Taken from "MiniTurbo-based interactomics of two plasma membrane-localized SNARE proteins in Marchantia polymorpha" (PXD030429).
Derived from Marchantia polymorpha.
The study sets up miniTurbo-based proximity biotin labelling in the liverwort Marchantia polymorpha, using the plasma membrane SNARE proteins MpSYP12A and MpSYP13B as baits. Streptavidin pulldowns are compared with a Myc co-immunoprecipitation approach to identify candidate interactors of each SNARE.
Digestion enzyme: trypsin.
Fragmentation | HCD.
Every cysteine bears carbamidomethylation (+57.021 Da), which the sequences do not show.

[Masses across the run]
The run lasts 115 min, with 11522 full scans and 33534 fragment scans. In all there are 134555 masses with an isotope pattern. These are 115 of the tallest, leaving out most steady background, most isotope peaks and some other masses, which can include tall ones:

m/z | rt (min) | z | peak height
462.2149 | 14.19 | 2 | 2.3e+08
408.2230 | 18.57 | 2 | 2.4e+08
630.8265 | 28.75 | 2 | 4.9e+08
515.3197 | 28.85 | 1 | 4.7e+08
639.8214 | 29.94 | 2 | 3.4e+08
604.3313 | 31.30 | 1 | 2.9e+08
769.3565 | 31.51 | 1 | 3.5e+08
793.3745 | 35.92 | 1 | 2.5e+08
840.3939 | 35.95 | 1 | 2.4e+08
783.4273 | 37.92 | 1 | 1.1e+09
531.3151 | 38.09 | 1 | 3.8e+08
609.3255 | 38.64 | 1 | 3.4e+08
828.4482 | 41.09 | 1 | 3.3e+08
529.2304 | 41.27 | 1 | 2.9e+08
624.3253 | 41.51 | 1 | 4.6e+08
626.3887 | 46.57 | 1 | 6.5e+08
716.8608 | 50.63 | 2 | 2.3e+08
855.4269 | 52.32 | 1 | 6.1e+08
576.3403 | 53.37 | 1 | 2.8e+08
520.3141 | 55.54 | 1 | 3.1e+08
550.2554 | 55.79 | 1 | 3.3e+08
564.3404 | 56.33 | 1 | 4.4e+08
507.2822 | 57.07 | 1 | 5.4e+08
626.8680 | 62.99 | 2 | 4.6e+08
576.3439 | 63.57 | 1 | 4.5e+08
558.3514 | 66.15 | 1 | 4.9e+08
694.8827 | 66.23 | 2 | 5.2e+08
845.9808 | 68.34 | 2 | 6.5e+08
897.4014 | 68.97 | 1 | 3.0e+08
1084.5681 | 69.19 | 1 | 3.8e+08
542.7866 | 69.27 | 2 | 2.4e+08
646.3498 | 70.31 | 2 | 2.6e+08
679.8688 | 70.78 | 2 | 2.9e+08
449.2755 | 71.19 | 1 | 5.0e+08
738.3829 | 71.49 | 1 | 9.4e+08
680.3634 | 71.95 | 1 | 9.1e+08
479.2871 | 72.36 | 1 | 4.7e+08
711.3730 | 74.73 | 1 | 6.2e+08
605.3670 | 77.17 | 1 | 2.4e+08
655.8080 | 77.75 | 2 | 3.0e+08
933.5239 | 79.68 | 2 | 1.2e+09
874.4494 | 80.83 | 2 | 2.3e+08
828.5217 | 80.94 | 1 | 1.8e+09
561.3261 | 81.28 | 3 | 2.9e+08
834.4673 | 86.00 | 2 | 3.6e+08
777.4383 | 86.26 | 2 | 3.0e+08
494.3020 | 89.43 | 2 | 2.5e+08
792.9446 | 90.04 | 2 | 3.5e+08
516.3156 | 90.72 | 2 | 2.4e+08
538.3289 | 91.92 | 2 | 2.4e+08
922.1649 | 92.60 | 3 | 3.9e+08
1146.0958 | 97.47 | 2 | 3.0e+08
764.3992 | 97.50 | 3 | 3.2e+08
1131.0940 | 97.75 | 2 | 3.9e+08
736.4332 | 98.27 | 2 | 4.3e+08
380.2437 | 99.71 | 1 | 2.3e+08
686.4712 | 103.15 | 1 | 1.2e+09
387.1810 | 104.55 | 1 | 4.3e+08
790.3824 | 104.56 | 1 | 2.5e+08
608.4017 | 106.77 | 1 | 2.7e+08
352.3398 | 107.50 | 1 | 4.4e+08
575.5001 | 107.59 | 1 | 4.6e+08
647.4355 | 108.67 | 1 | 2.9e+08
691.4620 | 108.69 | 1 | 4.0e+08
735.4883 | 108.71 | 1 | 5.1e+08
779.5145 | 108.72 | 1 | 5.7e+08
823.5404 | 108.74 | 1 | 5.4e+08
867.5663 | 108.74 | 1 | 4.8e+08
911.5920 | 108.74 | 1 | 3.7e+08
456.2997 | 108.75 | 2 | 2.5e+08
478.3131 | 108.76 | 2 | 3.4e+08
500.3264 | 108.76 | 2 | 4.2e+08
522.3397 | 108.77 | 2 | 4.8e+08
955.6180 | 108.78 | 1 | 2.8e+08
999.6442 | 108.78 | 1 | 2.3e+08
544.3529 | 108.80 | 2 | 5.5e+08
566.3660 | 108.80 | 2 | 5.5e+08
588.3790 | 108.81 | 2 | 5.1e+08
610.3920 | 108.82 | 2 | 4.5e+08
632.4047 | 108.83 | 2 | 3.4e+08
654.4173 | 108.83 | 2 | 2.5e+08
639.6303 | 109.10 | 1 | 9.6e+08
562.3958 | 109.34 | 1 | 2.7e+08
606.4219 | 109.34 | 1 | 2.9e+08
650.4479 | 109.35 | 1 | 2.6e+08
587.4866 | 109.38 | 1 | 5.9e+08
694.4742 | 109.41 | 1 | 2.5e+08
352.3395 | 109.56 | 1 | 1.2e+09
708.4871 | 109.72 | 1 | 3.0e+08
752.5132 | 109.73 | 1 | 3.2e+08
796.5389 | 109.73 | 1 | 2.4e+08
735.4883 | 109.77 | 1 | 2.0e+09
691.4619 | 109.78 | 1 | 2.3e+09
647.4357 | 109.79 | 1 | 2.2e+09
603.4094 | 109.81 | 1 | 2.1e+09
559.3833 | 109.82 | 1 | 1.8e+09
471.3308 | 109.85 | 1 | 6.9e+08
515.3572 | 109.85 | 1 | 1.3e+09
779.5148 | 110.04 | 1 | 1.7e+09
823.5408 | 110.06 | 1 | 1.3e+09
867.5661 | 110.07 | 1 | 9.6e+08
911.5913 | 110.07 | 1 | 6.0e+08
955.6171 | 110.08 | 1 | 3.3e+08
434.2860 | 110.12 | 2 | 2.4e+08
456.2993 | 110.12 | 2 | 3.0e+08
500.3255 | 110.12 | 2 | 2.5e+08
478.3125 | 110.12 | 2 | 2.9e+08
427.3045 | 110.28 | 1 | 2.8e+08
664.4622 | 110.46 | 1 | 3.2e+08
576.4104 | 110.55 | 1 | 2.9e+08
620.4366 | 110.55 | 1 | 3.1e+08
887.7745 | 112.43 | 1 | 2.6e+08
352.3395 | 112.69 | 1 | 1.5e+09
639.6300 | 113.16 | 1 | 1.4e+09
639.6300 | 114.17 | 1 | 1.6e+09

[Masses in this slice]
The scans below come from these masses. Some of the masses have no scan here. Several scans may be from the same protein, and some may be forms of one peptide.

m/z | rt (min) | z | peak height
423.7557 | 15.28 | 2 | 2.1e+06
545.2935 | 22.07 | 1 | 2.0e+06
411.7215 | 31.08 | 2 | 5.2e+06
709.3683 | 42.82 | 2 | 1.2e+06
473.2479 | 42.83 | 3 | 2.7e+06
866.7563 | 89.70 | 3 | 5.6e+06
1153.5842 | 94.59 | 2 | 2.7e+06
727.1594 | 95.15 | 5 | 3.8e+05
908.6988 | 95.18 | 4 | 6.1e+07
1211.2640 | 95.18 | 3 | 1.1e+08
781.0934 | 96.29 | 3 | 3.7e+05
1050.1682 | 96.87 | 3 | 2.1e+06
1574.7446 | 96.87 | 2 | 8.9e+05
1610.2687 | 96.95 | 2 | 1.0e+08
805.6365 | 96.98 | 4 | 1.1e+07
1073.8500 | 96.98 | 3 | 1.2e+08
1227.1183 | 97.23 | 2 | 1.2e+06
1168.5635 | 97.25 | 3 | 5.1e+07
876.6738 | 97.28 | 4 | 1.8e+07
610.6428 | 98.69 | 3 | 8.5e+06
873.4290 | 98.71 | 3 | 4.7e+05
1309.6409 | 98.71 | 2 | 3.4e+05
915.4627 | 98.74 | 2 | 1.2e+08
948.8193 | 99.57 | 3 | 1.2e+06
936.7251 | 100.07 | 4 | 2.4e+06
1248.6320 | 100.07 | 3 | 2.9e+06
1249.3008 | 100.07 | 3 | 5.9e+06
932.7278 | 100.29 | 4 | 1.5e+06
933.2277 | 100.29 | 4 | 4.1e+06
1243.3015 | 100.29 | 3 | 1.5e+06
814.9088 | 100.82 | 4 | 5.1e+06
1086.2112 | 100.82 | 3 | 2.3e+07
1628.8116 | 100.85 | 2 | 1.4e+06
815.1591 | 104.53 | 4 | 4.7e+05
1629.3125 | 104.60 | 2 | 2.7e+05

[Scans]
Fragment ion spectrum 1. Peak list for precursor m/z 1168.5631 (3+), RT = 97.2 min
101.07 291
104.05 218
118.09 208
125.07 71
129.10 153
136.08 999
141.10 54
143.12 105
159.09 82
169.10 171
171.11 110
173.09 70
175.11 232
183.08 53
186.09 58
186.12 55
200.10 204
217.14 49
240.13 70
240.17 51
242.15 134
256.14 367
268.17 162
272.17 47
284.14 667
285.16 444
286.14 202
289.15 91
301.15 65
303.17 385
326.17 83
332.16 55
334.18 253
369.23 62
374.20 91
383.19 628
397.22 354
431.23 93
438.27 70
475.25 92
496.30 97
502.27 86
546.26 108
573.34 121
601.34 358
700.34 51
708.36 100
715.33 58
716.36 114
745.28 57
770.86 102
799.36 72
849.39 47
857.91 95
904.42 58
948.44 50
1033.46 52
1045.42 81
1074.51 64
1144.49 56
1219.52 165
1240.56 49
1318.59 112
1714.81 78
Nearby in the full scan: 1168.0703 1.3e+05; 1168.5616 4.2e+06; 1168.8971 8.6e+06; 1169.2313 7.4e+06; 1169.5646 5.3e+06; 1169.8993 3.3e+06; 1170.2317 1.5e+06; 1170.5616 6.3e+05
Top hit: GIYPAVDPLDSTSTMLQPWIVGEEHYETAQGV (prob. 99%)
Protein: ATP synthase subunit beta, chloroplastic (atpB, P06284)
Peak annotations:
118.09	y1 +V
175.11	y2 +G
303.17	y3 +Q
374.20	y4 +A
475.25	y5 +T
904.42	y8 +HYE
1033.46	y9 +E
1219.52	y11 +GE
1318.59	y12 +V
1714.81	y15 +PWI
857.91	y15^2+
171.11	b2 +GI
334.18	b3 +Y
431.23	b4 +P
502.27	b5 +A
601.34	b6 +V
716.36	b7 +D
285.16	y3-18
286.14	y3-17
1144.49	y10-18
849.39	y15-17^2+
143.12	a2
573.34	a6
141.10	internal PA-28
169.10	internal PA
173.09	internal TA
186.09	internal QG
200.10	internal AQ
242.15	internal LQ
256.14	internal PW-28
268.17	internal PAV
284.14	internal PW
301.15	internal TAQ
326.17	internal DPL
332.16	internal YPA
383.19	internal PAVD
397.22	internal PWI
496.30	internal PWIV
101.07	imm Q
104.05	imm M
136.08	imm Y
159.09	imm W

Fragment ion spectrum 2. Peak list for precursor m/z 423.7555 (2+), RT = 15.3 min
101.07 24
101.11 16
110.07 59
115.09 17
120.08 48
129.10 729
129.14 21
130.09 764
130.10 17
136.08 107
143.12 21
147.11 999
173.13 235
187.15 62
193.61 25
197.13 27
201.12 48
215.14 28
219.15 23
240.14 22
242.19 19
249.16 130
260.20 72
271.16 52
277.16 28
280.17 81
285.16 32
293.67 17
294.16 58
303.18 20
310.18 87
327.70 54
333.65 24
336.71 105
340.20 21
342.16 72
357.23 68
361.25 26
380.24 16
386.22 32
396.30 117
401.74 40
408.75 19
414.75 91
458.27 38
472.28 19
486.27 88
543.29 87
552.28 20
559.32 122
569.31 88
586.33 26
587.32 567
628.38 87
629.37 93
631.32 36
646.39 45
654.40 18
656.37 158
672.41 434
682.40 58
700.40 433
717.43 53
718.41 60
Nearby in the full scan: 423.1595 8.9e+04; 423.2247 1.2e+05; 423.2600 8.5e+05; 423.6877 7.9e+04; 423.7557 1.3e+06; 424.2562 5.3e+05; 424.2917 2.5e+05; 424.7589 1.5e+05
Top hit: SLRETIK (prob. 99%)
Protein: ATP synthase subunit beta, chloroplastic (atpB, P06284)
Peak annotations:
147.11	y1 +K
260.20	y2 +I
361.25	y3 +T
646.39	y5 +RE
380.24	y6^2+ +L
201.12	b2 +SL
357.23	b3 +R
486.27	b4 +E
587.32	b5 +T
294.16	b5^2+
700.40	b6 +I
129.10	y1-18
130.09	y1-17
242.19	y2-18
472.28	y4-18
628.38	y5-18
629.37	y5-17
340.20	b3-17
569.31	b5-18
285.16	b5-18^2+
682.40	b6-18
173.13	a2
458.27	a4
559.32	a5
672.41	a6
414.75	precursor-18^2+
187.15	internal TI-28
197.13	internal TI-18
215.14	internal TI
101.11	imm K

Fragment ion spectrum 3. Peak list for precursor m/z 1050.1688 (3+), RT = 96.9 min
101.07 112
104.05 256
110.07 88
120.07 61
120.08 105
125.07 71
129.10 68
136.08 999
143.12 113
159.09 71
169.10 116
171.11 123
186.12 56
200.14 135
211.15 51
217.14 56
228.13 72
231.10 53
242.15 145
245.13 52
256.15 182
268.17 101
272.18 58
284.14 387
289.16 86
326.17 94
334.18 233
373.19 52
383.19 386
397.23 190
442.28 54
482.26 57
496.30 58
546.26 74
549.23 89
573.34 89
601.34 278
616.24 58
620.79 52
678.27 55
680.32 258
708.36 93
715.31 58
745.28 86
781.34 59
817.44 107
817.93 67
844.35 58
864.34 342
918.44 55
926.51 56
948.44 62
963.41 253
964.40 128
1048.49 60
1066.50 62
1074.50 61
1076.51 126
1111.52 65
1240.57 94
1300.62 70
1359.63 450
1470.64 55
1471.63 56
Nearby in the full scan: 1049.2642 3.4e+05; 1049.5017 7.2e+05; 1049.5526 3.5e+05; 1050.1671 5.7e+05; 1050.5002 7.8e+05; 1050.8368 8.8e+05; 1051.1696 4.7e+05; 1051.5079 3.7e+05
Relative to scan 1, the neutral mass is about 355.18 Da lighter. The peaks in common include scan 1's b2, b3 and b6. Moved by the same mass: scan 1's y5 to 120.07 (y1 here), y8 to 549.23 (y4 here), y9 to 678.27 (y5 here), y11 to 864.34 (y7 here), y12 to 963.41 (y8 here).
Top hit: GIYPAVDPLDSTSTMLQPWIVGEEHYET (prob. 90%)
Protein: ATP synthase subunit beta, chloroplastic (atpB, P06284)
Peak annotations:
120.07	y1 +T
549.23	y4 +HYE
678.27	y5 +E
864.34	y7 +GE
963.41	y8 +V
1076.51	y9 +I
1359.63	y11 +PW
680.32	y11^2+
171.11	b2 +GI
334.18	b3 +Y
601.34	b6 +PAV
926.51	b9 +DPL
231.10	y2-18
1470.64	y12-17
143.12	a2
573.34	a6
169.10	internal PA
211.15	internal PL
217.14	internal ML-28
242.15	internal LQ
245.13	internal ML
256.15	internal PW-28
268.17	internal PAV
284.14	internal PW
326.17	internal DPL
373.19	internal MLQ
383.19	internal PAVD
397.23	internal PWI
496.30	internal PWIV
101.07	imm Q
104.05	imm M
110.07	imm H
136.08	imm Y
159.09	imm W

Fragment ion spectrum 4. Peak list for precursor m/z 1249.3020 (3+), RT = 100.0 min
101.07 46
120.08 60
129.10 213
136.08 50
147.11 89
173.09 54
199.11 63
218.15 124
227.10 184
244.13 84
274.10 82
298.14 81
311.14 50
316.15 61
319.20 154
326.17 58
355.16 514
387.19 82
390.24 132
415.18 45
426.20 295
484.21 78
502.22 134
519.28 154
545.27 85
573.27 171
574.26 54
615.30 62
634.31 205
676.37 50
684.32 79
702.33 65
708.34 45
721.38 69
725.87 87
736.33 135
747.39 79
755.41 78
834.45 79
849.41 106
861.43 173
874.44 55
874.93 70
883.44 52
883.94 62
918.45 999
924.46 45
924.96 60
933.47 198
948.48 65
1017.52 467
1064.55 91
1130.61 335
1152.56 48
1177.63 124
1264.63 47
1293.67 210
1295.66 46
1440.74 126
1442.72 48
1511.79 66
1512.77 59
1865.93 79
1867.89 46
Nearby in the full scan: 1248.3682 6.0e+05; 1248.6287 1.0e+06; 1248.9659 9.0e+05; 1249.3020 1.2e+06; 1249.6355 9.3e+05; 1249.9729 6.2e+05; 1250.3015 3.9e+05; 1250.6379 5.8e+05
Top hit: ETIKGFQM[Oxidation]ILSGELDSLPEQAFYLVGNIDEATAK as its M+2 isotope (prob. 99%)
Protein: ATP synthase subunit beta, chloroplastic (atpB, P06284)
Peak annotations:
147.11	y1 +K
218.15	y2 +A
319.20	y3 +T
390.24	y4 +A
519.28	y5 +E
634.31	y6 +D
747.39	y7 +I
861.43	y8 +N
918.45	y9 +G
1017.52	y10 +V
1130.61	y11 +L
1293.67	y12 +Y
1440.74	y13 +F
1511.79	y14 +A
1865.93	y17 +PEQ
933.47	y17^2+
676.37	b6
1064.55	b9 +QM[Oxidation]I
1177.63	b10 +L
725.87	b13^2+ +SGE
883.44	b16^2+ +LDS
129.10	y1-18
924.46	y17-18^2+
924.96	y17-17^2+
326.17	b3-18
874.44	b16-18^2+
874.93	b16-17^2+
173.09	internal AT
199.11	internal PE-28
227.10	internal PE
244.13	internal ATA
274.10	internal SGE
298.14	internal LDS-18
311.14	internal FY
316.15	internal LDS
355.16	internal PEQ
387.19	internal LSGE
415.18	internal GELD
426.20	internal PEQA
573.27	internal PEQAF
736.33	internal PEQAFY
101.07	imm Q
120.08	imm F
136.08	imm Y
883.94	b16^2+ M+1

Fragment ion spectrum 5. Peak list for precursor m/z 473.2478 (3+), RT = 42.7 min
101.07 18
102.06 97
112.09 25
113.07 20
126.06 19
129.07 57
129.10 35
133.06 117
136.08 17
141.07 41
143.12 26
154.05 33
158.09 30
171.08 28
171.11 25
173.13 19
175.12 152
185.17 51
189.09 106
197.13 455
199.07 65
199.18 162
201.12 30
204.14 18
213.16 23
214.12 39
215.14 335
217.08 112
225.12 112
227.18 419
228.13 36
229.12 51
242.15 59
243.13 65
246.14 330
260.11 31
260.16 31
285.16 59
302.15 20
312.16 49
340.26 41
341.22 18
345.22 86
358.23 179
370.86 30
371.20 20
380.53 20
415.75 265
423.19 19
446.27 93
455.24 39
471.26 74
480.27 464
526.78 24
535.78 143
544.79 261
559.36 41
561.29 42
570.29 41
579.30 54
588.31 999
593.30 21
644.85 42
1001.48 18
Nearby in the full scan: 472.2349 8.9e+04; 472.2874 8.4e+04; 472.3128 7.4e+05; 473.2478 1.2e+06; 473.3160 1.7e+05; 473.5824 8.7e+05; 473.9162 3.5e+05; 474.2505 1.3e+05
Top hit: ELSEEDRLTVAR (prob. 99%)
Protein: ATP synthase subunit beta, chloroplastic (atpB, P06284)
Peak annotations:
175.12	y1 +R
345.22	y3 +VA
446.27	y4 +T
559.36	y5 +L
358.23	y6^2+ +R
415.75	y7^2+ +D
480.27	y8^2+ +E
544.79	y9^2+ +E
588.31	y10^2+ +S
644.85	y11^2+ +L
243.13	b2 +EL
158.09	y1-17
471.26	y8-18^2+
535.78	y9-18^2+
579.30	y10-18^2+
225.12	b2-18
312.16	b3-18
102.06	a1
215.14	a2
143.12	internal VA-28
171.11	internal VA
173.13	internal LS-28
189.09	internal SE-28
199.07	internal SE-18
201.12	internal LS
217.08	internal SE
112.09	imm R-17

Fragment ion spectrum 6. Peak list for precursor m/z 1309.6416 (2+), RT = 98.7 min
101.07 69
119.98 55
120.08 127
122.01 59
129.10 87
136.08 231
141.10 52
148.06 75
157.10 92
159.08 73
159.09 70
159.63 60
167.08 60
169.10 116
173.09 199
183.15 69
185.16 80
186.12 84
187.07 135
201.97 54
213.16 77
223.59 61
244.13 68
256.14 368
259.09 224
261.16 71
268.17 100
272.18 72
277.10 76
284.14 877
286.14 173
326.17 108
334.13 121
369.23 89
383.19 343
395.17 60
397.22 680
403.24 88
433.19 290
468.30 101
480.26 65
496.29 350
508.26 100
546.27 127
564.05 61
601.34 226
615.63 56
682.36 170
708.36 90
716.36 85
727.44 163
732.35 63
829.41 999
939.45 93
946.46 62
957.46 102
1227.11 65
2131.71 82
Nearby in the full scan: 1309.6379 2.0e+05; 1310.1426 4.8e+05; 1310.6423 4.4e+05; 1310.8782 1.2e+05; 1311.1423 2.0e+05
Against scan 3, this peptide measures about 530.22 Da lighter. Recurring here: that scan's b6. Shifted by that mass: scan 3's y5 to 148.06 (y1 here), y7 to 334.13 (y3 here), y8 to 433.19 (y4 here), y11 to 829.41 (y7 here).
Top hit: GIYPAVDPLDSTSTMLQPWIVGEE (prob. 90%)
Protein: ATP synthase subunit beta, chloroplastic (atpB, P06284)
Peak annotations:
148.06	y1 +E
277.10	y2 +E
334.13	y3 +G
433.19	y4 +V
546.27	y5 +I
732.35	y6 +W
829.41	y7 +P
957.46	y8 +Q
601.34	b6
716.36	b7 +D
259.09	y2-18
939.45	y8-18
268.17	internal PAV
286.14	internal AVD
326.17	internal DPL
383.19	internal PAVD
397.22	internal PWI
496.29	internal PWIV
682.36	internal PWIVGE
101.07	imm Q
136.08	imm Y
159.09	imm W

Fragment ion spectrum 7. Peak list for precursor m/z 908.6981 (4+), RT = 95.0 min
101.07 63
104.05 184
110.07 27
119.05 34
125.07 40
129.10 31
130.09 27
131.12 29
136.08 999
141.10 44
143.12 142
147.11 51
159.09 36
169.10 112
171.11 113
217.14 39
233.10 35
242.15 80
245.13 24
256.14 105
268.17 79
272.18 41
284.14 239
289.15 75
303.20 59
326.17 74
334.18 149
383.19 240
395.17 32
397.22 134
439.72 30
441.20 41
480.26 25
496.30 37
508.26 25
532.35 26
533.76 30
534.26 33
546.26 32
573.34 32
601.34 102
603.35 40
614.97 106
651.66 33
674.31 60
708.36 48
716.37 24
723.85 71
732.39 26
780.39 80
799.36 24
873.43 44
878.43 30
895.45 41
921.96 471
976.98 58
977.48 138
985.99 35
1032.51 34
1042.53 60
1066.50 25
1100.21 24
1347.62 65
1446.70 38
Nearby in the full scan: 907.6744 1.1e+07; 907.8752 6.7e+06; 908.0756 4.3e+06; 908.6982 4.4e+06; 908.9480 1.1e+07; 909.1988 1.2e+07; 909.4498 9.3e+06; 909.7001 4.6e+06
Relative to scan 1, this peptide measures about 128.10 Da heavier. The peaks in common include that scan's b2, b3, b6 and b7. Shifted by that mass: that scan's y2 to 303.20 (y3 here), y5 to 603.35 (y6 here), y8 to 1032.51 (y9 here), y11 to 1347.62 (y12 here), y12 to 1446.70 (y13 here).
Top hit: GIYPAVDPLDSTSTMLQPWIVGEEHYETAQGVK (prob. 99%)
Protein: ATP synthase subunit beta, chloroplastic (atpB, P06284)
Peak annotations:
147.11	y1 +K
303.20	y3 +GV
603.35	y6 +TAQ
732.39	y7 +E
895.45	y8 +Y
1032.51	y9 +H
1347.62	y12 +GEE
674.31	y12^2+
1446.70	y13 +V
723.85	y13^2+
780.39	y14^2+ +I
873.43	y15^2+ +W
921.96	y16^2+ +P
614.97	y16^3+
985.99	y17^2+ +Q
1042.53	y18^2+ +L
1100.21	y30^3+
171.11	b2 +GI
334.18	b3 +Y
601.34	b6 +PAV
716.37	b7 +D
129.10	y1-18
130.09	y1-17
878.43	y8-17
439.72	y8-17^2+
976.98	y17-18^2+
977.48	y17-17^2+
143.12	a2
573.34	a6
141.10	internal PA-28
169.10	internal PA
217.14	internal ML-28
233.10	internal TM
242.15	internal LQ
245.13	internal ML
256.14	internal PW-28
268.17	internal PAV
284.14	internal PW
326.17	internal DPL
383.19	internal PAVD
397.22	internal PWI
441.20	internal DPLD
101.07	imm Q
104.05	imm M
110.07	imm H
136.08	imm Y
159.09	imm W

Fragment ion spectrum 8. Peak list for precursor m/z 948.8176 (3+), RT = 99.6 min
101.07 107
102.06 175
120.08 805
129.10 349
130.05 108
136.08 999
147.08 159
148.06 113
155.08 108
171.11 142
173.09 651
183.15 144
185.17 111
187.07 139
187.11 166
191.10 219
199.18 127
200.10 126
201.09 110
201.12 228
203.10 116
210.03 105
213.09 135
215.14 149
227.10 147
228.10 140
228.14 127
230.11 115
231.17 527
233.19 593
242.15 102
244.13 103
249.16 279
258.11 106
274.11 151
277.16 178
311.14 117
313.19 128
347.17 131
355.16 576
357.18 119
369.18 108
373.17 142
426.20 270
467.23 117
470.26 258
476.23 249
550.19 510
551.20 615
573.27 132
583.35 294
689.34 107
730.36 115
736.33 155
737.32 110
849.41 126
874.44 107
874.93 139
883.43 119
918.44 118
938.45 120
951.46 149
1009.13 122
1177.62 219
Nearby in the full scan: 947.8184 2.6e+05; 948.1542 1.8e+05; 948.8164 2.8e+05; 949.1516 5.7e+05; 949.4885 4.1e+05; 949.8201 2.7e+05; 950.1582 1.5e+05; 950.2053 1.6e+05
Top hit: ETIKGFQM[Oxidation]ILSGELDSLPEQAFYLV (prob. 50%)
Protein: ATP synthase subunit beta, chloroplastic (atpB, P06284), if the peptide is right
Peak annotations:
231.17	y2 +LV
951.46	b8
476.23	b8^2+
1177.62	b10 +IL
883.43	b16^2+
213.09	b2-18
467.23	b8-18^2+
874.44	b16-18^2+
874.93	b16-17^2+
102.06	a1
203.10	a2
355.16	internal PEQ
736.33	internal PEQAFY
101.07	imm Q
120.08	imm F
136.08	imm Y

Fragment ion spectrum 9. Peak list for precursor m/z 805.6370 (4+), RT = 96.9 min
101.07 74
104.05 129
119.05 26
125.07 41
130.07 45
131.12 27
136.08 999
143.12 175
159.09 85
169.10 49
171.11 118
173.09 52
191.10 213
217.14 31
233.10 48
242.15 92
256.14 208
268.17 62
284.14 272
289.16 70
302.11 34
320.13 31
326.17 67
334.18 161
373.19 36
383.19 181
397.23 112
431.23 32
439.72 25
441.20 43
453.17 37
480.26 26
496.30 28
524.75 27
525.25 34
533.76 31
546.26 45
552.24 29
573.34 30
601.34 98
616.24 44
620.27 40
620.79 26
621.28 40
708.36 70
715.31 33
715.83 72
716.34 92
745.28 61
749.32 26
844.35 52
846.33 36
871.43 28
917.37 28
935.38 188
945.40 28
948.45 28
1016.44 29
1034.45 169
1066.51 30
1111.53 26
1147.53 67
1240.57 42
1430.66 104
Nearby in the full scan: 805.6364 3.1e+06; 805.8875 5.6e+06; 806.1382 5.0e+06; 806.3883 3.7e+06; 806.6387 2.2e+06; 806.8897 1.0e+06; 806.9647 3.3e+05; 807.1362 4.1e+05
Relative to scan 3, the neutral mass is about 71.03 Da heavier. Recurring here: scan 3's b2, b3 and b6. Shifted by that mass: that scan's y1 to 191.10 (y2 here), y4 to 620.27 (y5 here), y5 to 749.32 (y6 here), y7 to 935.38 (y8 here), y8 to 1034.45 (y9 here).
Top hit: GIYPAVDPLDSTSTMLQPWIVGEEHYETA (prob. 90%)
Protein: ATP synthase subunit beta, chloroplastic (atpB, P06284)
Peak annotations:
191.10	y2 +TA
620.27	y5 +HYE
749.32	y6 +E
935.38	y8 +GE
1034.45	y9 +V
1147.53	y10 +I
1430.66	y12 +PW
715.83	y12^2+
171.11	b2 +GI
334.18	b3 +Y
431.23	b4 +P
601.34	b6 +AV
173.09	y2-18
917.37	y8-18
1016.44	y9-18
143.12	a2
573.34	a6
169.10	internal PA
233.10	internal TM
242.15	internal LQ
256.14	internal PW-28
268.17	internal PAV
284.14	internal PW
320.13	internal STM
326.17	internal DPL
373.19	internal MLQ
383.19	internal PAVD
397.23	internal PWI
441.20	internal DPLD
453.17	internal GEEH
101.07	imm Q
104.05	imm M
136.08	imm Y
159.09	imm W
716.34	y12^2+ M+1

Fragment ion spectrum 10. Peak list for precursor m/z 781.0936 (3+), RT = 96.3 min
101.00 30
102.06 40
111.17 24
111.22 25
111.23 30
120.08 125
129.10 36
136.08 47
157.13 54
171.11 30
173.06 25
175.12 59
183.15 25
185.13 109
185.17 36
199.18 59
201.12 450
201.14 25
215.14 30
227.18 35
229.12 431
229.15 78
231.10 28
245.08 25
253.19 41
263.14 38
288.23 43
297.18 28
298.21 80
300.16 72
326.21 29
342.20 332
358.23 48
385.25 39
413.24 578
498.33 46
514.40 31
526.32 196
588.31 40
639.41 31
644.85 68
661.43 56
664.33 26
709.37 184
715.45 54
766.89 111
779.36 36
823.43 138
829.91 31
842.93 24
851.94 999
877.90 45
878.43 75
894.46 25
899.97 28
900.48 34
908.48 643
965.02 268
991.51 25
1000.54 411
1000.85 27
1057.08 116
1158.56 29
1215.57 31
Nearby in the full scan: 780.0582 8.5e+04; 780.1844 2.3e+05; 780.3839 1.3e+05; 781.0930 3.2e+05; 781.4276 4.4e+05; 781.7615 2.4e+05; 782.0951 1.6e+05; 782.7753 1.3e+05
Relative to scan 5, this peptide measures about 923.54 Da heavier. The peaks in common include that scan's y1, y6^2+, y10^2+ and y11^2+.
Top hit: DIIAILGLDELSEEDRLTVAR (prob. 99%)
Protein: ATP synthase subunit beta, chloroplastic (atpB, P06284)
Peak annotations:
175.12	y1 +R
715.45	y6
358.23	y6^2+
588.31	y10^2+
644.85	y11^2+ +L
709.37	y12^2+ +E
766.89	y13^2+ +D
823.43	y14^2+ +L
851.94	y15^2+ +G
908.48	y16^2+ +L
965.02	y17^2+ +I
1000.54	y18^2+ +A
1057.08	y19^2+ +I
229.12	b2 +DI
342.20	b3 +I
413.24	b4 +A
526.32	b5 +I
639.41	b6 +L
1158.56	y10-17
842.93	y15-18^2+
899.97	y16-17^2+
201.12	a2
385.25	a4
498.33	a5
157.13	internal IA-28
171.11	internal LG
185.13	internal IA
199.18	internal II-28
215.14	internal LT
227.18	internal II
245.08	internal DE
298.21	internal IIA
102.06	imm E
900.48	y16-17^2+ M+1

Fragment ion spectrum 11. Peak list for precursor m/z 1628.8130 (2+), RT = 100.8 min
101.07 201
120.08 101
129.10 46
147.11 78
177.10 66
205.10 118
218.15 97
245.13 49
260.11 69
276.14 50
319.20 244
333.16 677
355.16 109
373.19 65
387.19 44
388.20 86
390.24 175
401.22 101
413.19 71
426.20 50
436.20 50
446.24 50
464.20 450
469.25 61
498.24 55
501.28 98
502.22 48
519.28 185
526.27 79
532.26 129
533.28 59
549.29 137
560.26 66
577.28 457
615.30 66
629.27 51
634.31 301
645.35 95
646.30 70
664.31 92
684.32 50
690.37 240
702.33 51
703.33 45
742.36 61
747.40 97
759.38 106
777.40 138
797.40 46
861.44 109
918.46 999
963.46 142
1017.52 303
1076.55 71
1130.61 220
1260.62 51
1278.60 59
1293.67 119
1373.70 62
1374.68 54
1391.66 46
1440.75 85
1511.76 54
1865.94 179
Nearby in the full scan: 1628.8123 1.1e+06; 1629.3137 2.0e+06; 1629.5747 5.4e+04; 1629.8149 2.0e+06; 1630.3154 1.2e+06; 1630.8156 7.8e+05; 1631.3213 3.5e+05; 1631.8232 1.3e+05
Top hit: GFQMILSGELDSLPEQAFYLVGNIDEATAK (prob. 99%)
Protein: ATP synthase subunit beta, chloroplastic (atpB, P06284)
Peak annotations:
147.11	y1 +K
218.15	y2 +A
319.20	y3 +T
390.24	y4 +A
519.28	y5 +E
634.31	y6 +D
747.40	y7 +I
861.44	y8 +N
918.46	y9 +G
1017.52	y10 +V
1130.61	y11 +L
1293.67	y12 +Y
1440.75	y13 +F
1865.94	y17
205.10	b2 +GF
333.16	b3 +Q
464.20	b4 +M
577.28	b5 +I
690.37	b6 +L
777.40	b7 +S
963.46	b9 +GE
1076.55	b10 +L
1278.60	b12 +DS
129.10	y1-18
560.26	b5-17
759.38	b7-18
177.10	a2
436.20	a4
549.29	a5
245.13	internal MI
260.11	internal QM
276.14	internal FQ
355.16	internal PEQ
373.19	internal QMI
387.19	internal LSGE
426.20	internal PEQA
101.07	imm Q
120.08	imm F

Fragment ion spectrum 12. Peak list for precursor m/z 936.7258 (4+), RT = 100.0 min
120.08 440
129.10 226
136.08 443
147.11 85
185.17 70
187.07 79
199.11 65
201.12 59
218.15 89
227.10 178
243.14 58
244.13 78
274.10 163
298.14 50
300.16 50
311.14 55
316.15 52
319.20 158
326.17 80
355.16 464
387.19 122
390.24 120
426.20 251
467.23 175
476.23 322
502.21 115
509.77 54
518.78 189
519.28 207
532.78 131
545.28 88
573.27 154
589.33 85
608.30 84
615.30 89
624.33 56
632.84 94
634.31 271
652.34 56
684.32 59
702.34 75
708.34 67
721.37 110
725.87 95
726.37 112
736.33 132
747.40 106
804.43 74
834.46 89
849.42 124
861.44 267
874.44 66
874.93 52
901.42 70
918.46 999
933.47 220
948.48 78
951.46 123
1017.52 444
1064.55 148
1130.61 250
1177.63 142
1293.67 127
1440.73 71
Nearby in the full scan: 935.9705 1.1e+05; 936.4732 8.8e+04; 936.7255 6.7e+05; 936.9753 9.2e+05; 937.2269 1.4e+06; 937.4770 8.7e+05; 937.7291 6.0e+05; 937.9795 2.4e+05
Against scan 11, this peptide measures about 487.26 Da heavier. Recurring here: scan 11's y6, y7, y8, y9, y10, y11, y12 and y13. Moved by the same mass: that scan's b4 to 951.46 (b8 here), b5 to 1064.55 (b9 here), b6 to 1177.63 (b10 here).
Top hit: ETIKGFQM[Oxidation]ILSGELDSLPEQAFYLVGNIDEATAK (prob. 99%)
Protein: ATP synthase subunit beta, chloroplastic (atpB, P06284)
Peak annotations:
147.11	y1 +K
218.15	y2 +A
319.20	y3 +T
390.24	y4 +A
519.28	y5 +E
634.31	y6 +D
747.40	y7 +I
861.44	y8 +N
918.46	y9 +G
1017.52	y10 +V
1130.61	y11 +L
1293.67	y12 +Y
1440.73	y13 +F
933.47	y17^2+
804.43	b7
951.46	b8 +M[Oxidation]
476.23	b8^2+
1064.55	b9 +I
532.78	b9^2+
1177.63	b10 +L
589.33	b10^2+
632.84	b11^2+ +S
725.87	b13^2+ +GE
129.10	y1-18
201.12	y2-17
901.42	y9-17
326.17	b3-18
467.23	b8-18^2+
624.33	b11-17^2+
652.34	b12-18^2+
874.44	b16-18^2+
874.93	b16-17^2+
187.07	internal GE
199.11	internal PE-28
227.10	internal PE
243.14	internal EL
244.13	internal ATA
274.10	internal SGE
298.14	internal LDS-18
300.16	internal GEL
311.14	internal FY
316.15	internal LDS
355.16	internal PEQ
387.19	internal LSGE
426.20	internal PEQA
573.27	internal PEQAF
120.08	imm F
136.08	imm Y
726.37	b13^2+ M+1

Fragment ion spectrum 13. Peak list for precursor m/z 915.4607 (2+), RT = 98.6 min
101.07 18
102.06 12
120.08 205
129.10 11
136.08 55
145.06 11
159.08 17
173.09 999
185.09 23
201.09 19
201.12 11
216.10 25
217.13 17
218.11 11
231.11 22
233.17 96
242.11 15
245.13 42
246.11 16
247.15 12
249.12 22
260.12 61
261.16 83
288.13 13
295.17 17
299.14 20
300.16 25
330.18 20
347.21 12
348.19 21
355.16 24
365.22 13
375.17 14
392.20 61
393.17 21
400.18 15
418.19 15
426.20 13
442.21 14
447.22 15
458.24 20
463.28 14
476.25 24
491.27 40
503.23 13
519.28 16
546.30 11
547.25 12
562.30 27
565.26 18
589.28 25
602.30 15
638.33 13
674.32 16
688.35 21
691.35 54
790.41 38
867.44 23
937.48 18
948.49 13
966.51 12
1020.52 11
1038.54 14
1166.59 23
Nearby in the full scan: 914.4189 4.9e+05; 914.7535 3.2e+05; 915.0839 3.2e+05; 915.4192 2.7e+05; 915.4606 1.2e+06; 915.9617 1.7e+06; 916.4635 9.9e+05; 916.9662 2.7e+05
Top hit: FLSQPFFVAEVFTGSPG (prob. 99%)
Protein: ATP synthase subunit beta, chloroplastic (atpB, P06284)
Peak annotations:
173.09	y2 +PG
260.12	y3 +S
418.19	y5 +TG
565.26	y6 +F
261.16	b2 +FL
348.19	b3 +S
476.25	b4 +Q
867.44	b7 +PFF
966.51	b8 +V
1166.59	b10 +AE
242.11	y3-18
299.14	y4-18
400.18	y5-18
547.25	y6-18
330.18	b3-18
458.24	b4-18
948.49	b8-18
1020.52	b9-17
233.17	a2
145.06	internal GS
159.08	internal TG
185.09	internal SP
201.09	internal AE
201.12	internal LS
216.10	internal SQ
217.13	internal PF-28
231.11	internal FT-18
245.13	internal PF
246.11	internal TGS
247.15	internal FV
249.12	internal FT
300.16	internal VAE
392.20	internal PFF
447.22	internal FVAE
491.27	internal PFFV
562.30	internal PFFVA
691.35	internal PFFVAE
101.07	imm Q
102.06	imm E
120.08	imm F

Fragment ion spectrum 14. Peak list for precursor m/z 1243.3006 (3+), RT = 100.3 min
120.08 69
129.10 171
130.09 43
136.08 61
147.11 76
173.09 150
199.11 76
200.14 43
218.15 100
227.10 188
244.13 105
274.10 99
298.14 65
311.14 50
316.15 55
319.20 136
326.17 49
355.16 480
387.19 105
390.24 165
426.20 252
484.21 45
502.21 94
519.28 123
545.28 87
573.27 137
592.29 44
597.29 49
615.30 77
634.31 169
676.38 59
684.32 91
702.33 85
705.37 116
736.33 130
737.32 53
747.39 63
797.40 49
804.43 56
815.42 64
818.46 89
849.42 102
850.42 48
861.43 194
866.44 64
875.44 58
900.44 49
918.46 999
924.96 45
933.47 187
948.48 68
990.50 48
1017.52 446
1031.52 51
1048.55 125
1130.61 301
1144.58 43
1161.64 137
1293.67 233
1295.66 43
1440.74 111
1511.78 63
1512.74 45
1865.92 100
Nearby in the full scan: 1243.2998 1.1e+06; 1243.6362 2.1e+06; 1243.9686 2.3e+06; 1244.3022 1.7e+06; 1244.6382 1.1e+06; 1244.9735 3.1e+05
Against scan 12, this peptide measures about 15.99 Da lighter. The peaks in common include scan 12's y7, y8, y9, y10, y11, y12, y13 and y17^2+. Shifted by that mass: that scan's b9 to 1048.55, b10 to 1161.64.
Top hit: ETIKGFQMILSGELDSLPEQAFYLVGNIDEATAK (prob. 99%)
Protein: ATP synthase subunit beta, chloroplastic (atpB, P06284)
Peak annotations:
147.11	y1 +K
218.15	y2 +A
319.20	y3 +T
390.24	y4 +A
519.28	y5 +E
634.31	y6 +D
747.39	y7 +I
861.43	y8 +N
918.46	y9 +G
1017.52	y10 +V
1130.61	y11 +L
1293.67	y12 +Y
1440.74	y13 +F
1511.78	y14 +A
1865.92	y17 +PEQ
933.47	y17^2+
804.43	b7
1048.55	b9 +MI
1161.64	b10 +L
875.44	b16^2+
1144.58	b21^2+
129.10	y1-18
130.09	y1-17
200.14	y2-18
900.44	y9-18
924.96	y17-17^2+
326.17	b3-18
1031.52	b9-17
866.44	b16-18^2+
173.09	internal AT
199.11	internal PE-28
227.10	internal PE
244.13	internal ATA
274.10	internal SGE
298.14	internal LDS-18
311.14	internal FY
316.15	internal LDS
355.16	internal PEQ
387.19	internal LSGE
426.20	internal PEQA
573.27	internal PEQAF
736.33	internal PEQAFY
120.08	imm F
136.08	imm Y

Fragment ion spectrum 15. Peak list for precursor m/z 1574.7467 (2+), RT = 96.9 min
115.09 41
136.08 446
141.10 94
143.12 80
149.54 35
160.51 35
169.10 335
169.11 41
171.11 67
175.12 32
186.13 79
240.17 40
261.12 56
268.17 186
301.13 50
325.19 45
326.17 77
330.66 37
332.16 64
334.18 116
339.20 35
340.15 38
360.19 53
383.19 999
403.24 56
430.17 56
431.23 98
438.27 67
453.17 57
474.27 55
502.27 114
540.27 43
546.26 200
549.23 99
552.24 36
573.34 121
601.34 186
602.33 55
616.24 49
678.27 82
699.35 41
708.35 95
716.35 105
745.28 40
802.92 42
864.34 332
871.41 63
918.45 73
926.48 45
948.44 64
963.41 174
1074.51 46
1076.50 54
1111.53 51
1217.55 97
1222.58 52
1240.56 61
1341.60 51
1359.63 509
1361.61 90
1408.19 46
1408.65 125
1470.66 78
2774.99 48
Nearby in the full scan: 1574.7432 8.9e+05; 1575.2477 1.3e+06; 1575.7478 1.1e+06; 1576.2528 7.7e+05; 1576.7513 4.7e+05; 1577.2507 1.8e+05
Same neutral mass as scan 3, at another charge and at about the same time. Recurring here: that scan's b3, b6, y4, y5, y7, y8, y9 and y11.
Top hit: GIYPAVDPLDSTSTMLQPWIVGEEHYET (prob. 90%)
Protein: ATP synthase subunit beta, chloroplastic (atpB, P06284)
Peak annotations:
549.23	y4
678.27	y5 +E
864.34	y7 +GE
963.41	y8 +V
1076.50	y9 +I
1359.63	y11 +PW
171.11	b2 +GI
334.18	b3 +Y
431.23	b4 +P
502.27	b5 +A
601.34	b6 +V
716.35	b7 +D
1341.60	y11-18
1470.66	y12-17
143.12	a2
403.24	a4
474.27	a5
573.34	a6
268.17	internal PAV
326.17	internal DPL
332.16	internal YPA
383.19	internal PAVD
430.17	internal EHY
453.17	internal GEEH
136.08	imm Y

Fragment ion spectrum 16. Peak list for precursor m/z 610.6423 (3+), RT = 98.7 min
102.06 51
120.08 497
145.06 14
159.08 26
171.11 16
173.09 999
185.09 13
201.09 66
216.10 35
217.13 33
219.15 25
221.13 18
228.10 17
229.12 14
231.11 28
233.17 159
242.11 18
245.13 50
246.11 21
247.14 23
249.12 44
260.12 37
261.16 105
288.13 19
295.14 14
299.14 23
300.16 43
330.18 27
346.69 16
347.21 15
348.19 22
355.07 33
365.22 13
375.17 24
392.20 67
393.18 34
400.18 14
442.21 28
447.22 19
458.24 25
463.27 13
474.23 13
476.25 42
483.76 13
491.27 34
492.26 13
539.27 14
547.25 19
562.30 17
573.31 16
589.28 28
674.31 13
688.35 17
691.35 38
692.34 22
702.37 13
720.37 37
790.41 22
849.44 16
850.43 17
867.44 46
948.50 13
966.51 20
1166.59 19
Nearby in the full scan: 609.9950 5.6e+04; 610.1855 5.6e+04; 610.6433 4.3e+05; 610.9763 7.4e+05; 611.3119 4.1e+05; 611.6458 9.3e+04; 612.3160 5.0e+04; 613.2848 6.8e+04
The same neutral mass as scan 13, in a different charge state and at about the same time. Recurring here: that scan's b2, b3, b4, b7, b8, b10, y2 and y3.
Top hit: FLSQPFFVAEVFTGSPG (prob. 99%)
Protein: ATP synthase subunit beta, chloroplastic (atpB, P06284)
Peak annotations:
173.09	y2 +PG
260.12	y3 +S
261.16	b2 +FL
348.19	b3 +S
476.25	b4 +Q
573.31	b5 +P
720.37	b6 +F
867.44	b7 +F
966.51	b8 +V
1166.59	b10 +AE
242.11	y3-18
299.14	y4-18
400.18	y5-18
547.25	y6-18
330.18	b3-18
458.24	b4-18
702.37	b6-18
849.44	b7-18
948.50	b8-18
233.17	a2
145.06	internal GS
159.08	internal TG
171.11	internal VA
185.09	internal SP
201.09	internal AE
216.10	internal SQ
217.13	internal PF-28
219.15	internal FV-28
221.13	internal FT-28
228.10	internal TGS-18
229.12	internal EV
231.11	internal FT-18
245.13	internal PF
246.11	internal TGS
247.14	internal FV
249.12	internal FT
295.14	internal FF
300.16	internal VAE
392.20	internal PFF
393.18	internal FTGS
447.22	internal FVAE
491.27	internal PFFV
562.30	internal PFFVA
691.35	internal PFFVAE
102.06	imm E
120.08	imm F

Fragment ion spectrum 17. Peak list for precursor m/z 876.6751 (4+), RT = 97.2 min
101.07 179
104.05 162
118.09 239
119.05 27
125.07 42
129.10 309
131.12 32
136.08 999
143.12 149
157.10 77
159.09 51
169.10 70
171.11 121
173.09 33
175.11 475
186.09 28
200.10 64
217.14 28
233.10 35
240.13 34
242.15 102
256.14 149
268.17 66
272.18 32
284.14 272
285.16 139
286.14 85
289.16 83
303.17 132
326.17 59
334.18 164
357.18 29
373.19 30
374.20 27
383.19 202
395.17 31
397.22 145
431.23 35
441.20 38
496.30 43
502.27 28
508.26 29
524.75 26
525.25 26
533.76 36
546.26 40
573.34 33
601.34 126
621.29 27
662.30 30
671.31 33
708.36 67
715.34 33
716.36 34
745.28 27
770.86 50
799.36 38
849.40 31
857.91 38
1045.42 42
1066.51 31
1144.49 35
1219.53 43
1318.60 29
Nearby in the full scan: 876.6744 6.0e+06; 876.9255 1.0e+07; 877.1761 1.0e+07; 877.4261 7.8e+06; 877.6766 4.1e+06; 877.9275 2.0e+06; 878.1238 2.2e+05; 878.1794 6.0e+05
Same neutral mass as scan 1, at another charge and at about the same time. The peaks in common include scan 1's b7, y1, y2, y3, y4, y11, y12 and y15^2+.
Top hit: GIYPAVDPLDSTSTMLQPWIVGEEHYETAQGV (prob. 90%)
Protein: ATP synthase subunit beta, chloroplastic (atpB, P06284)
Peak annotations:
118.09	y1 +V
175.11	y2 +G
303.17	y3 +Q
374.20	y4 +A
1219.53	y11
1318.60	y12 +V
857.91	y15^2+ +PWI
171.11	b2 +GI
334.18	b3 +Y
431.23	b4 +P
502.27	b5 +A
601.34	b6 +V
716.36	b7 +D
157.10	y2-18
285.16	y3-18
286.14	y3-17
357.18	y4-17
1144.49	y10-18
849.40	y15-17^2+
143.12	a2
573.34	a6
169.10	internal PA
173.09	internal TA
186.09	internal QG
200.10	internal AQ
233.10	internal TM
242.15	internal LQ
256.14	internal PW-28
268.17	internal PAV
284.14	internal PW
326.17	internal DPL
373.19	internal MLQ
383.19	internal PAVD
397.22	internal PWI
441.20	internal DPLD
101.07	imm Q
104.05	imm M
136.08	imm Y
159.09	imm W

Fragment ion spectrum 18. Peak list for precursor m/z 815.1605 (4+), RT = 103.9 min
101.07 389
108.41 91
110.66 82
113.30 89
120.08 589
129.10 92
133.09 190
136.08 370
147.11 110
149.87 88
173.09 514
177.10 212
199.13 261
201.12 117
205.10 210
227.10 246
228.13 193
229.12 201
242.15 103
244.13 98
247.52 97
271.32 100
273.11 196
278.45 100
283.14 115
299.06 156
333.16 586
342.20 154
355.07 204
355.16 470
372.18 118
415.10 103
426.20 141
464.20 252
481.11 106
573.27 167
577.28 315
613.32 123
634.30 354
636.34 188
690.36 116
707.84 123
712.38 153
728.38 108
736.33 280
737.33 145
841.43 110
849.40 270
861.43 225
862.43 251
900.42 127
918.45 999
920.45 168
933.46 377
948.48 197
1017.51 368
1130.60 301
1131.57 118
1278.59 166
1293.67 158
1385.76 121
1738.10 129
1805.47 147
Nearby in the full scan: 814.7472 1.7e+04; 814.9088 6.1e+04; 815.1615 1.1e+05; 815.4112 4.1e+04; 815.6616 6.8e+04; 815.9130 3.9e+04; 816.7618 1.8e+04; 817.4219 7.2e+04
Top hit: GFQMILSGELDSLPEQAFYLVGNIDEATAK as its M+1 isotope (prob. 90%)
Protein: ATP synthase subunit beta, chloroplastic (atpB, P06284)
Peak annotations:
147.11	y1 +K
634.30	y6
861.43	y8 +NI
918.45	y9 +G
1017.51	y10 +V
1130.60	y11 +L
1293.67	y12 +Y
933.46	y17^2+
205.10	b2 +GF
333.16	b3 +Q
464.20	b4 +M
577.28	b5 +I
690.36	b6 +L
1278.59	b12
129.10	y1-18
201.12	y2-17
177.10	a2
173.09	internal AT
227.10	internal PE
228.13	internal NI
229.12	internal LD
244.13	internal ATA
355.16	internal PEQ
426.20	internal PEQA
736.33	internal PEQAFY
101.07	imm Q
120.08	imm F
136.08	imm Y
862.43	y8 M+1

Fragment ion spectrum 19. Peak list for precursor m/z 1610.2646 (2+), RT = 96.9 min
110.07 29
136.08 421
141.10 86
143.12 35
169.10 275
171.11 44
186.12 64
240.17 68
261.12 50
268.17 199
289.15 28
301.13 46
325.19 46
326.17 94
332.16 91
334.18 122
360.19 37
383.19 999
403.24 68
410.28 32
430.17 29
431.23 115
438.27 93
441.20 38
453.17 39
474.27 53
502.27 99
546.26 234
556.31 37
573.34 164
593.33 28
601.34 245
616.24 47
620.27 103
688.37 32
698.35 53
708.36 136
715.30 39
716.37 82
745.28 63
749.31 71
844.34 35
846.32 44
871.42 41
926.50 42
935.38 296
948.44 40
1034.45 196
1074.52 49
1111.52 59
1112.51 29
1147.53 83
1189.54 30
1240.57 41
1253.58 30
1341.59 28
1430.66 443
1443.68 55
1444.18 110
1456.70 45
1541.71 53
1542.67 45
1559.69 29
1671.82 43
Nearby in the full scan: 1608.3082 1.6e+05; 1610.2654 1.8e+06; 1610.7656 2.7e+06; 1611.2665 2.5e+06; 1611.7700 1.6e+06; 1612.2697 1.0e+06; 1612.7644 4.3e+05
The same neutral mass as scan 9, in a different charge state and at about the same time. Recurring here: that scan's b4, b6, y5, y6, y8, y9, y10 and y12.
Top hit: GIYPAVDPLDSTSTMLQPWIVGEEHYETA (prob. 99%)
Protein: ATP synthase subunit beta, chloroplastic (atpB, P06284)
Peak annotations:
620.27	y5
749.31	y6 +E
935.38	y8 +GE
1034.45	y9 +V
1147.53	y10 +I
1430.66	y12 +PW
1671.82	y14 +LQ
1443.68	y26^2+
171.11	b2 +GI
334.18	b3 +Y
431.23	b4 +P
502.27	b5 +A
601.34	b6 +V
716.37	b7 +D
926.50	b9 +PL
1541.71	y13-17
698.35	b7-18
143.12	a2
403.24	a4
474.27	a5
573.34	a6
688.37	a7
141.10	internal PA-28
169.10	internal PA
261.12	internal YP
268.17	internal PAV
301.13	internal HY
326.17	internal DPL
332.16	internal YPA
383.19	internal PAVD
430.17	internal EHY
441.20	internal DPLD
453.17	internal GEEH
593.33	internal PAVDPL
110.07	imm H
136.08	imm Y
1444.18	y26^2+ M+1

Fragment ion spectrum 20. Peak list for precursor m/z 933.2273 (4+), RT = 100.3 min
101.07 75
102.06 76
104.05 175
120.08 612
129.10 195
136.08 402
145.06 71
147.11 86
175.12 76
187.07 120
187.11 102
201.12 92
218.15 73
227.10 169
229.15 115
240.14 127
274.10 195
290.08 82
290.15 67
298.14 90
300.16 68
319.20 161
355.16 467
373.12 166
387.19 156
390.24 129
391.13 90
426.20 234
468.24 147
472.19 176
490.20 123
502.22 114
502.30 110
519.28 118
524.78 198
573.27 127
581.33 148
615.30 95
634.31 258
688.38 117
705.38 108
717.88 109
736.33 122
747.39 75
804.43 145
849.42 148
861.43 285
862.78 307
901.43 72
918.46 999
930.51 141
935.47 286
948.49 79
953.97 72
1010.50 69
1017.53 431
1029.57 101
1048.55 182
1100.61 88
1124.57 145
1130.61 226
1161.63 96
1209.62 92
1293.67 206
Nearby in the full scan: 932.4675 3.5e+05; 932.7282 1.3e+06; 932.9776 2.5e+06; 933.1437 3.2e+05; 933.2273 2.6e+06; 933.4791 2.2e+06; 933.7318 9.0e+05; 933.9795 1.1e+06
Top hit: ETIKGFQMILSGELDSLPEQAFYLVGNIDEATAK as its M+2 isotope (prob. 98%)
Protein: ATP synthase subunit beta, chloroplastic (atpB, P06284)
Peak annotations:
147.11	y1 +K
218.15	y2 +A
319.20	y3 +T
390.24	y4 +A
519.28	y5 +E
634.31	y6 +D
747.39	y7 +I
861.43	y8 +N
918.46	y9 +G
1017.53	y10 +V
1130.61	y11 +L
1293.67	y12 +Y
804.43	b7
935.47	b8 +M
468.24	b8^2+
1048.55	b9 +I
524.78	b9^2+
1161.63	b10 +L
581.33	b10^2+
717.88	b13^2+ +SGE
129.10	y1-18
201.12	y2-17
187.11	y4-17^2+
901.43	y9-17
102.06	a1
145.06	internal SG
187.07	internal GE
227.10	internal PE
274.10	internal SGE
300.16	internal GEL
355.16	internal PEQ
387.19	internal LSGE
426.20	internal PEQA
573.27	internal PEQAF
736.33	internal PEQAFY
101.07	imm Q
104.05	imm M
120.08	imm F
136.08	imm Y

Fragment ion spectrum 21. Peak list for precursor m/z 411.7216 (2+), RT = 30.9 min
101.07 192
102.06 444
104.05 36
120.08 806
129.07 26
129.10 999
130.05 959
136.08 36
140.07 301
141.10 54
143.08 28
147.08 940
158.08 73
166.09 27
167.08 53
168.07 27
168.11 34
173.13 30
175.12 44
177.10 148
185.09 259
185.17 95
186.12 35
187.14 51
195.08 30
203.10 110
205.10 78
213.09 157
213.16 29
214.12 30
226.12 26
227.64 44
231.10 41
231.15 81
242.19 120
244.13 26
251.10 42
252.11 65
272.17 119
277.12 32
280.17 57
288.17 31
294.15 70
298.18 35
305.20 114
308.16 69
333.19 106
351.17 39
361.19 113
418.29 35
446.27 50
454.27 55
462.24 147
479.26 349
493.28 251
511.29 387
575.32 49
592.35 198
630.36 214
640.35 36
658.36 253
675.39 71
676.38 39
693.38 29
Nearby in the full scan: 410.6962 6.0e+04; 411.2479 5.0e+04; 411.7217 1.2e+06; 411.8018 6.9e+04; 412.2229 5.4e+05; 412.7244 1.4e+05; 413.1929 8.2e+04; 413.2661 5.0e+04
Top hit: ETIKGFQ (prob. 99%)
Protein: ATP synthase subunit beta, chloroplastic (atpB, P06284)
Peak annotations:
147.08	y1 +Q
294.15	y2 +F
351.17	y3 +G
479.26	y4 +K
592.35	y5 +I
231.10	b2 +ET
129.07	y1-18
130.05	y1-17
277.12	y2-17
462.24	y4-17
575.32	y5-17
288.17	y5-17^2+
675.39	y6-18
213.09	b2-18
454.27	b4-18
227.64	b4-18^2+
511.29	b5-18
658.36	b6-18
102.06	a1
203.10	a2
177.10	internal GF-28
186.12	internal KG
205.10	internal GF
242.19	internal IK
333.19	internal KGF
101.07	imm Q
120.08	imm F

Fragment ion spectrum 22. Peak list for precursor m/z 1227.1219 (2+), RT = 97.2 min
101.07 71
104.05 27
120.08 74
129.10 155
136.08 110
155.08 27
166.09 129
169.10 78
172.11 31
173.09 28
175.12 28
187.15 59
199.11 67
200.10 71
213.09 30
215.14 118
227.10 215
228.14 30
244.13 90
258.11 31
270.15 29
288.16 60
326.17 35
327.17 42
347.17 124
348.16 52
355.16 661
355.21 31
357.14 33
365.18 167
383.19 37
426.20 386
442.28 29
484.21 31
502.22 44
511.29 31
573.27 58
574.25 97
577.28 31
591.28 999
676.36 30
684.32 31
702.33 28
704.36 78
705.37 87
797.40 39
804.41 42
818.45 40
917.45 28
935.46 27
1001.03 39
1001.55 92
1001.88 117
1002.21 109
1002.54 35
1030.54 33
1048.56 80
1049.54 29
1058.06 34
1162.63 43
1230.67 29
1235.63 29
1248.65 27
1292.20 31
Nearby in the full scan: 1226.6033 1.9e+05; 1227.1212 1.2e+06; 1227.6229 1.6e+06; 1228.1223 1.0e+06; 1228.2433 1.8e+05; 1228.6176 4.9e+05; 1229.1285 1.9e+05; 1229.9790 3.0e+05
Against scan 14, the neutral mass is about 1274.65 Da lighter. The peaks in common include that scan's b7 and b9. Shifted by that mass: that scan's y13 to 166.09 (y1 here), y17 to 591.28 (y5 here).
Top hit: ETIKGFQMILSGELDSLPEQAF (prob. 90%)
Protein: ATP synthase subunit beta, chloroplastic (atpB, P06284)
Peak annotations:
166.09	y1 +F
365.18	y3 +QA
591.28	y5 +PE
704.36	y6 +L
676.36	b6
804.41	b7 +Q
935.46	b8 +M
1048.56	b9 +I
1248.65	b11 +LS
347.17	y3-18
348.16	y3-17
573.27	y5-18
574.25	y5-17
213.09	b2-18
326.17	b3-18
511.29	b5-18
917.45	b8-18
1030.54	b9-18
1230.67	b11-18
355.16	internal PEQ
426.20	internal PEQA
101.07	imm Q
104.05	imm M
120.08	imm F

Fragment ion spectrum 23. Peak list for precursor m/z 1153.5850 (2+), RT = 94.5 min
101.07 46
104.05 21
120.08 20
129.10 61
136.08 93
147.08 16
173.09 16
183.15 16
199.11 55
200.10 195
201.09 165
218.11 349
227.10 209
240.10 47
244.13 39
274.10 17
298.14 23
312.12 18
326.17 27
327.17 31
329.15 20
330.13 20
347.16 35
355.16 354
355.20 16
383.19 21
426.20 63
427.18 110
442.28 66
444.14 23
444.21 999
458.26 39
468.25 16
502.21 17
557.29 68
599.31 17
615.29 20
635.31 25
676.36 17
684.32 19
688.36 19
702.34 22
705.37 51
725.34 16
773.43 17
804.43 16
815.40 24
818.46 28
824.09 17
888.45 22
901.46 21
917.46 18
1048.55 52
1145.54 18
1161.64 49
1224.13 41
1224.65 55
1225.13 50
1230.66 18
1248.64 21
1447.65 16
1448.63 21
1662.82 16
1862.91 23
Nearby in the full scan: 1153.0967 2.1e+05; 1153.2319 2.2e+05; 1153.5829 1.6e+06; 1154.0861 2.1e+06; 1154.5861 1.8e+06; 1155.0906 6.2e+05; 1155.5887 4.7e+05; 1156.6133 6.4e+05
Relative to scan 22, this peptide measures about 147.07 Da lighter. Recurring here: scan 22's b6, b7 and b9. Shifted by that mass: scan 22's y3 to 218.11 (y2 here), y5 to 444.21 (y4 here), y6 to 557.29 (y5 here).
Top hit: ETIKGFQMILSGELDSLPEQA (prob. 90%)
Protein: ATP synthase subunit beta, chloroplastic (atpB, P06284)
Peak annotations:
218.11	y2 +QA
347.16	y3 +E
444.21	y4 +P
557.29	y5 +L
1145.54	y11
676.36	b6
804.43	b7 +Q
1048.55	b9 +MI
1161.64	b10 +L
1662.82	b15
200.10	y2-18
201.09	y2-17
329.15	y3-18
330.13	y3-17
426.20	y4-18
427.18	y4-17
326.17	b3-18
917.46	b8-18
1230.66	b11-18
199.11	internal PE-28
227.10	internal PE
274.10	internal SGE
355.16	internal PEQ
468.25	internal LPEQ
101.07	imm Q
104.05	imm M
120.08	imm F

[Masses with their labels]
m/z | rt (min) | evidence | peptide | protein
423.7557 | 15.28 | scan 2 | SLRETIK | atpB
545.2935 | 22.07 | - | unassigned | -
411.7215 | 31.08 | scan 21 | ETIKGFQ | atpB
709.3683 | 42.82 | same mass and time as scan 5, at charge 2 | ELSEEDRLTVAR | atpB
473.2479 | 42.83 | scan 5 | ELSEEDRLTVAR | atpB
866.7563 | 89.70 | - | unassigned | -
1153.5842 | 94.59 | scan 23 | ETIKGFQMILSGELDSLPEQA | atpB
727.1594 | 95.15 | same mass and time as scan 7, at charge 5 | GIYPAVDPLDSTSTMLQPWIVGEEHYETAQGVK | atpB
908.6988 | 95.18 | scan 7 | GIYPAVDPLDSTSTMLQPWIVGEEHYETAQGVK | atpB
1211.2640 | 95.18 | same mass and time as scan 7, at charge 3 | GIYPAVDPLDSTSTMLQPWIVGEEHYETAQGVK | atpB
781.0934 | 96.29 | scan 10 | DIIAILGLDELSEEDRLTVAR | atpB
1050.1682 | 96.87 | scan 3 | GIYPAVDPLDSTSTMLQPWIVGEEHYET | atpB
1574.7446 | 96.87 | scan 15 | GIYPAVDPLDSTSTMLQPWIVGEEHYET | atpB
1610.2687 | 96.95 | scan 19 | GIYPAVDPLDSTSTMLQPWIVGEEHYETA | atpB
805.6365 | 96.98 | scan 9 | GIYPAVDPLDSTSTMLQPWIVGEEHYETA | atpB
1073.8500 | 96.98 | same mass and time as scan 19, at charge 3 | GIYPAVDPLDSTSTMLQPWIVGEEHYETA | atpB
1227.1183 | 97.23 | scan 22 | ETIKGFQMILSGELDSLPEQAF | atpB
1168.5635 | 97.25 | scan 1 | GIYPAVDPLDSTSTMLQPWIVGEEHYETAQGV | atpB
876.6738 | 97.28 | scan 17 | GIYPAVDPLDSTSTMLQPWIVGEEHYETAQGV | atpB
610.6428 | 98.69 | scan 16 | FLSQPFFVAEVFTGSPG | atpB
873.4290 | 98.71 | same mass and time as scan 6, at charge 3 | GIYPAVDPLDSTSTMLQPWIVGEE | atpB
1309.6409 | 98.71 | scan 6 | GIYPAVDPLDSTSTMLQPWIVGEE | atpB
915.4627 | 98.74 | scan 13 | FLSQPFFVAEVFTGSPG | atpB
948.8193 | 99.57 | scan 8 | ETIKGFQM[Oxidation]ILSGELDSLPEQAFYLV (uncertain) | atpB, if the peptide is right
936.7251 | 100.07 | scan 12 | ETIKGFQM[Oxidation]ILSGELDSLPEQAFYLVGNIDEATAK | atpB
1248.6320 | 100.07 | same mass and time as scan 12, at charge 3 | ETIKGFQM[Oxidation]ILSGELDSLPEQAFYLVGNIDEATAK | atpB
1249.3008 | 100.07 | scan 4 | ETIKGFQM[Oxidation]ILSGELDSLPEQAFYLVGNIDEATAK as its M+2 isotope | atpB
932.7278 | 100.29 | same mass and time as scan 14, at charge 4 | ETIKGFQMILSGELDSLPEQAFYLVGNIDEATAK | atpB
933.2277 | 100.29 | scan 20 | ETIKGFQMILSGELDSLPEQAFYLVGNIDEATAK as its M+2 isotope | atpB
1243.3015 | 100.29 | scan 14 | ETIKGFQMILSGELDSLPEQAFYLVGNIDEATAK | atpB
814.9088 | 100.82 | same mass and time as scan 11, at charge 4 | GFQMILSGELDSLPEQAFYLVGNIDEATAK | atpB
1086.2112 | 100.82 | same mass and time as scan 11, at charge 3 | GFQMILSGELDSLPEQAFYLVGNIDEATAK | atpB
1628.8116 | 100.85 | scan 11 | GFQMILSGELDSLPEQAFYLVGNIDEATAK | atpB
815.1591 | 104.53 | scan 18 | GFQMILSGELDSLPEQAFYLVGNIDEATAK as its M+1 isotope | atpB
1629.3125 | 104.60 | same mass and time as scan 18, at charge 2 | GFQMILSGELDSLPEQAFYLVGNIDEATAK as its M+1 isotope | atpB

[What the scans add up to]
- Scans 1, 2, 3, 4, 5, 6, 7, 9, 10, 11, 12, 13, 14, 15, 16, 17, 18, 19, 20, 21, 22 and 23: 14 peptides of ATP synthase subunit beta, chloroplastic (atpB, P06284). These scans cover residues 358-390, 401-421, 428-444 and 448-484 of its 492 residues. Scan 8 may belong here too.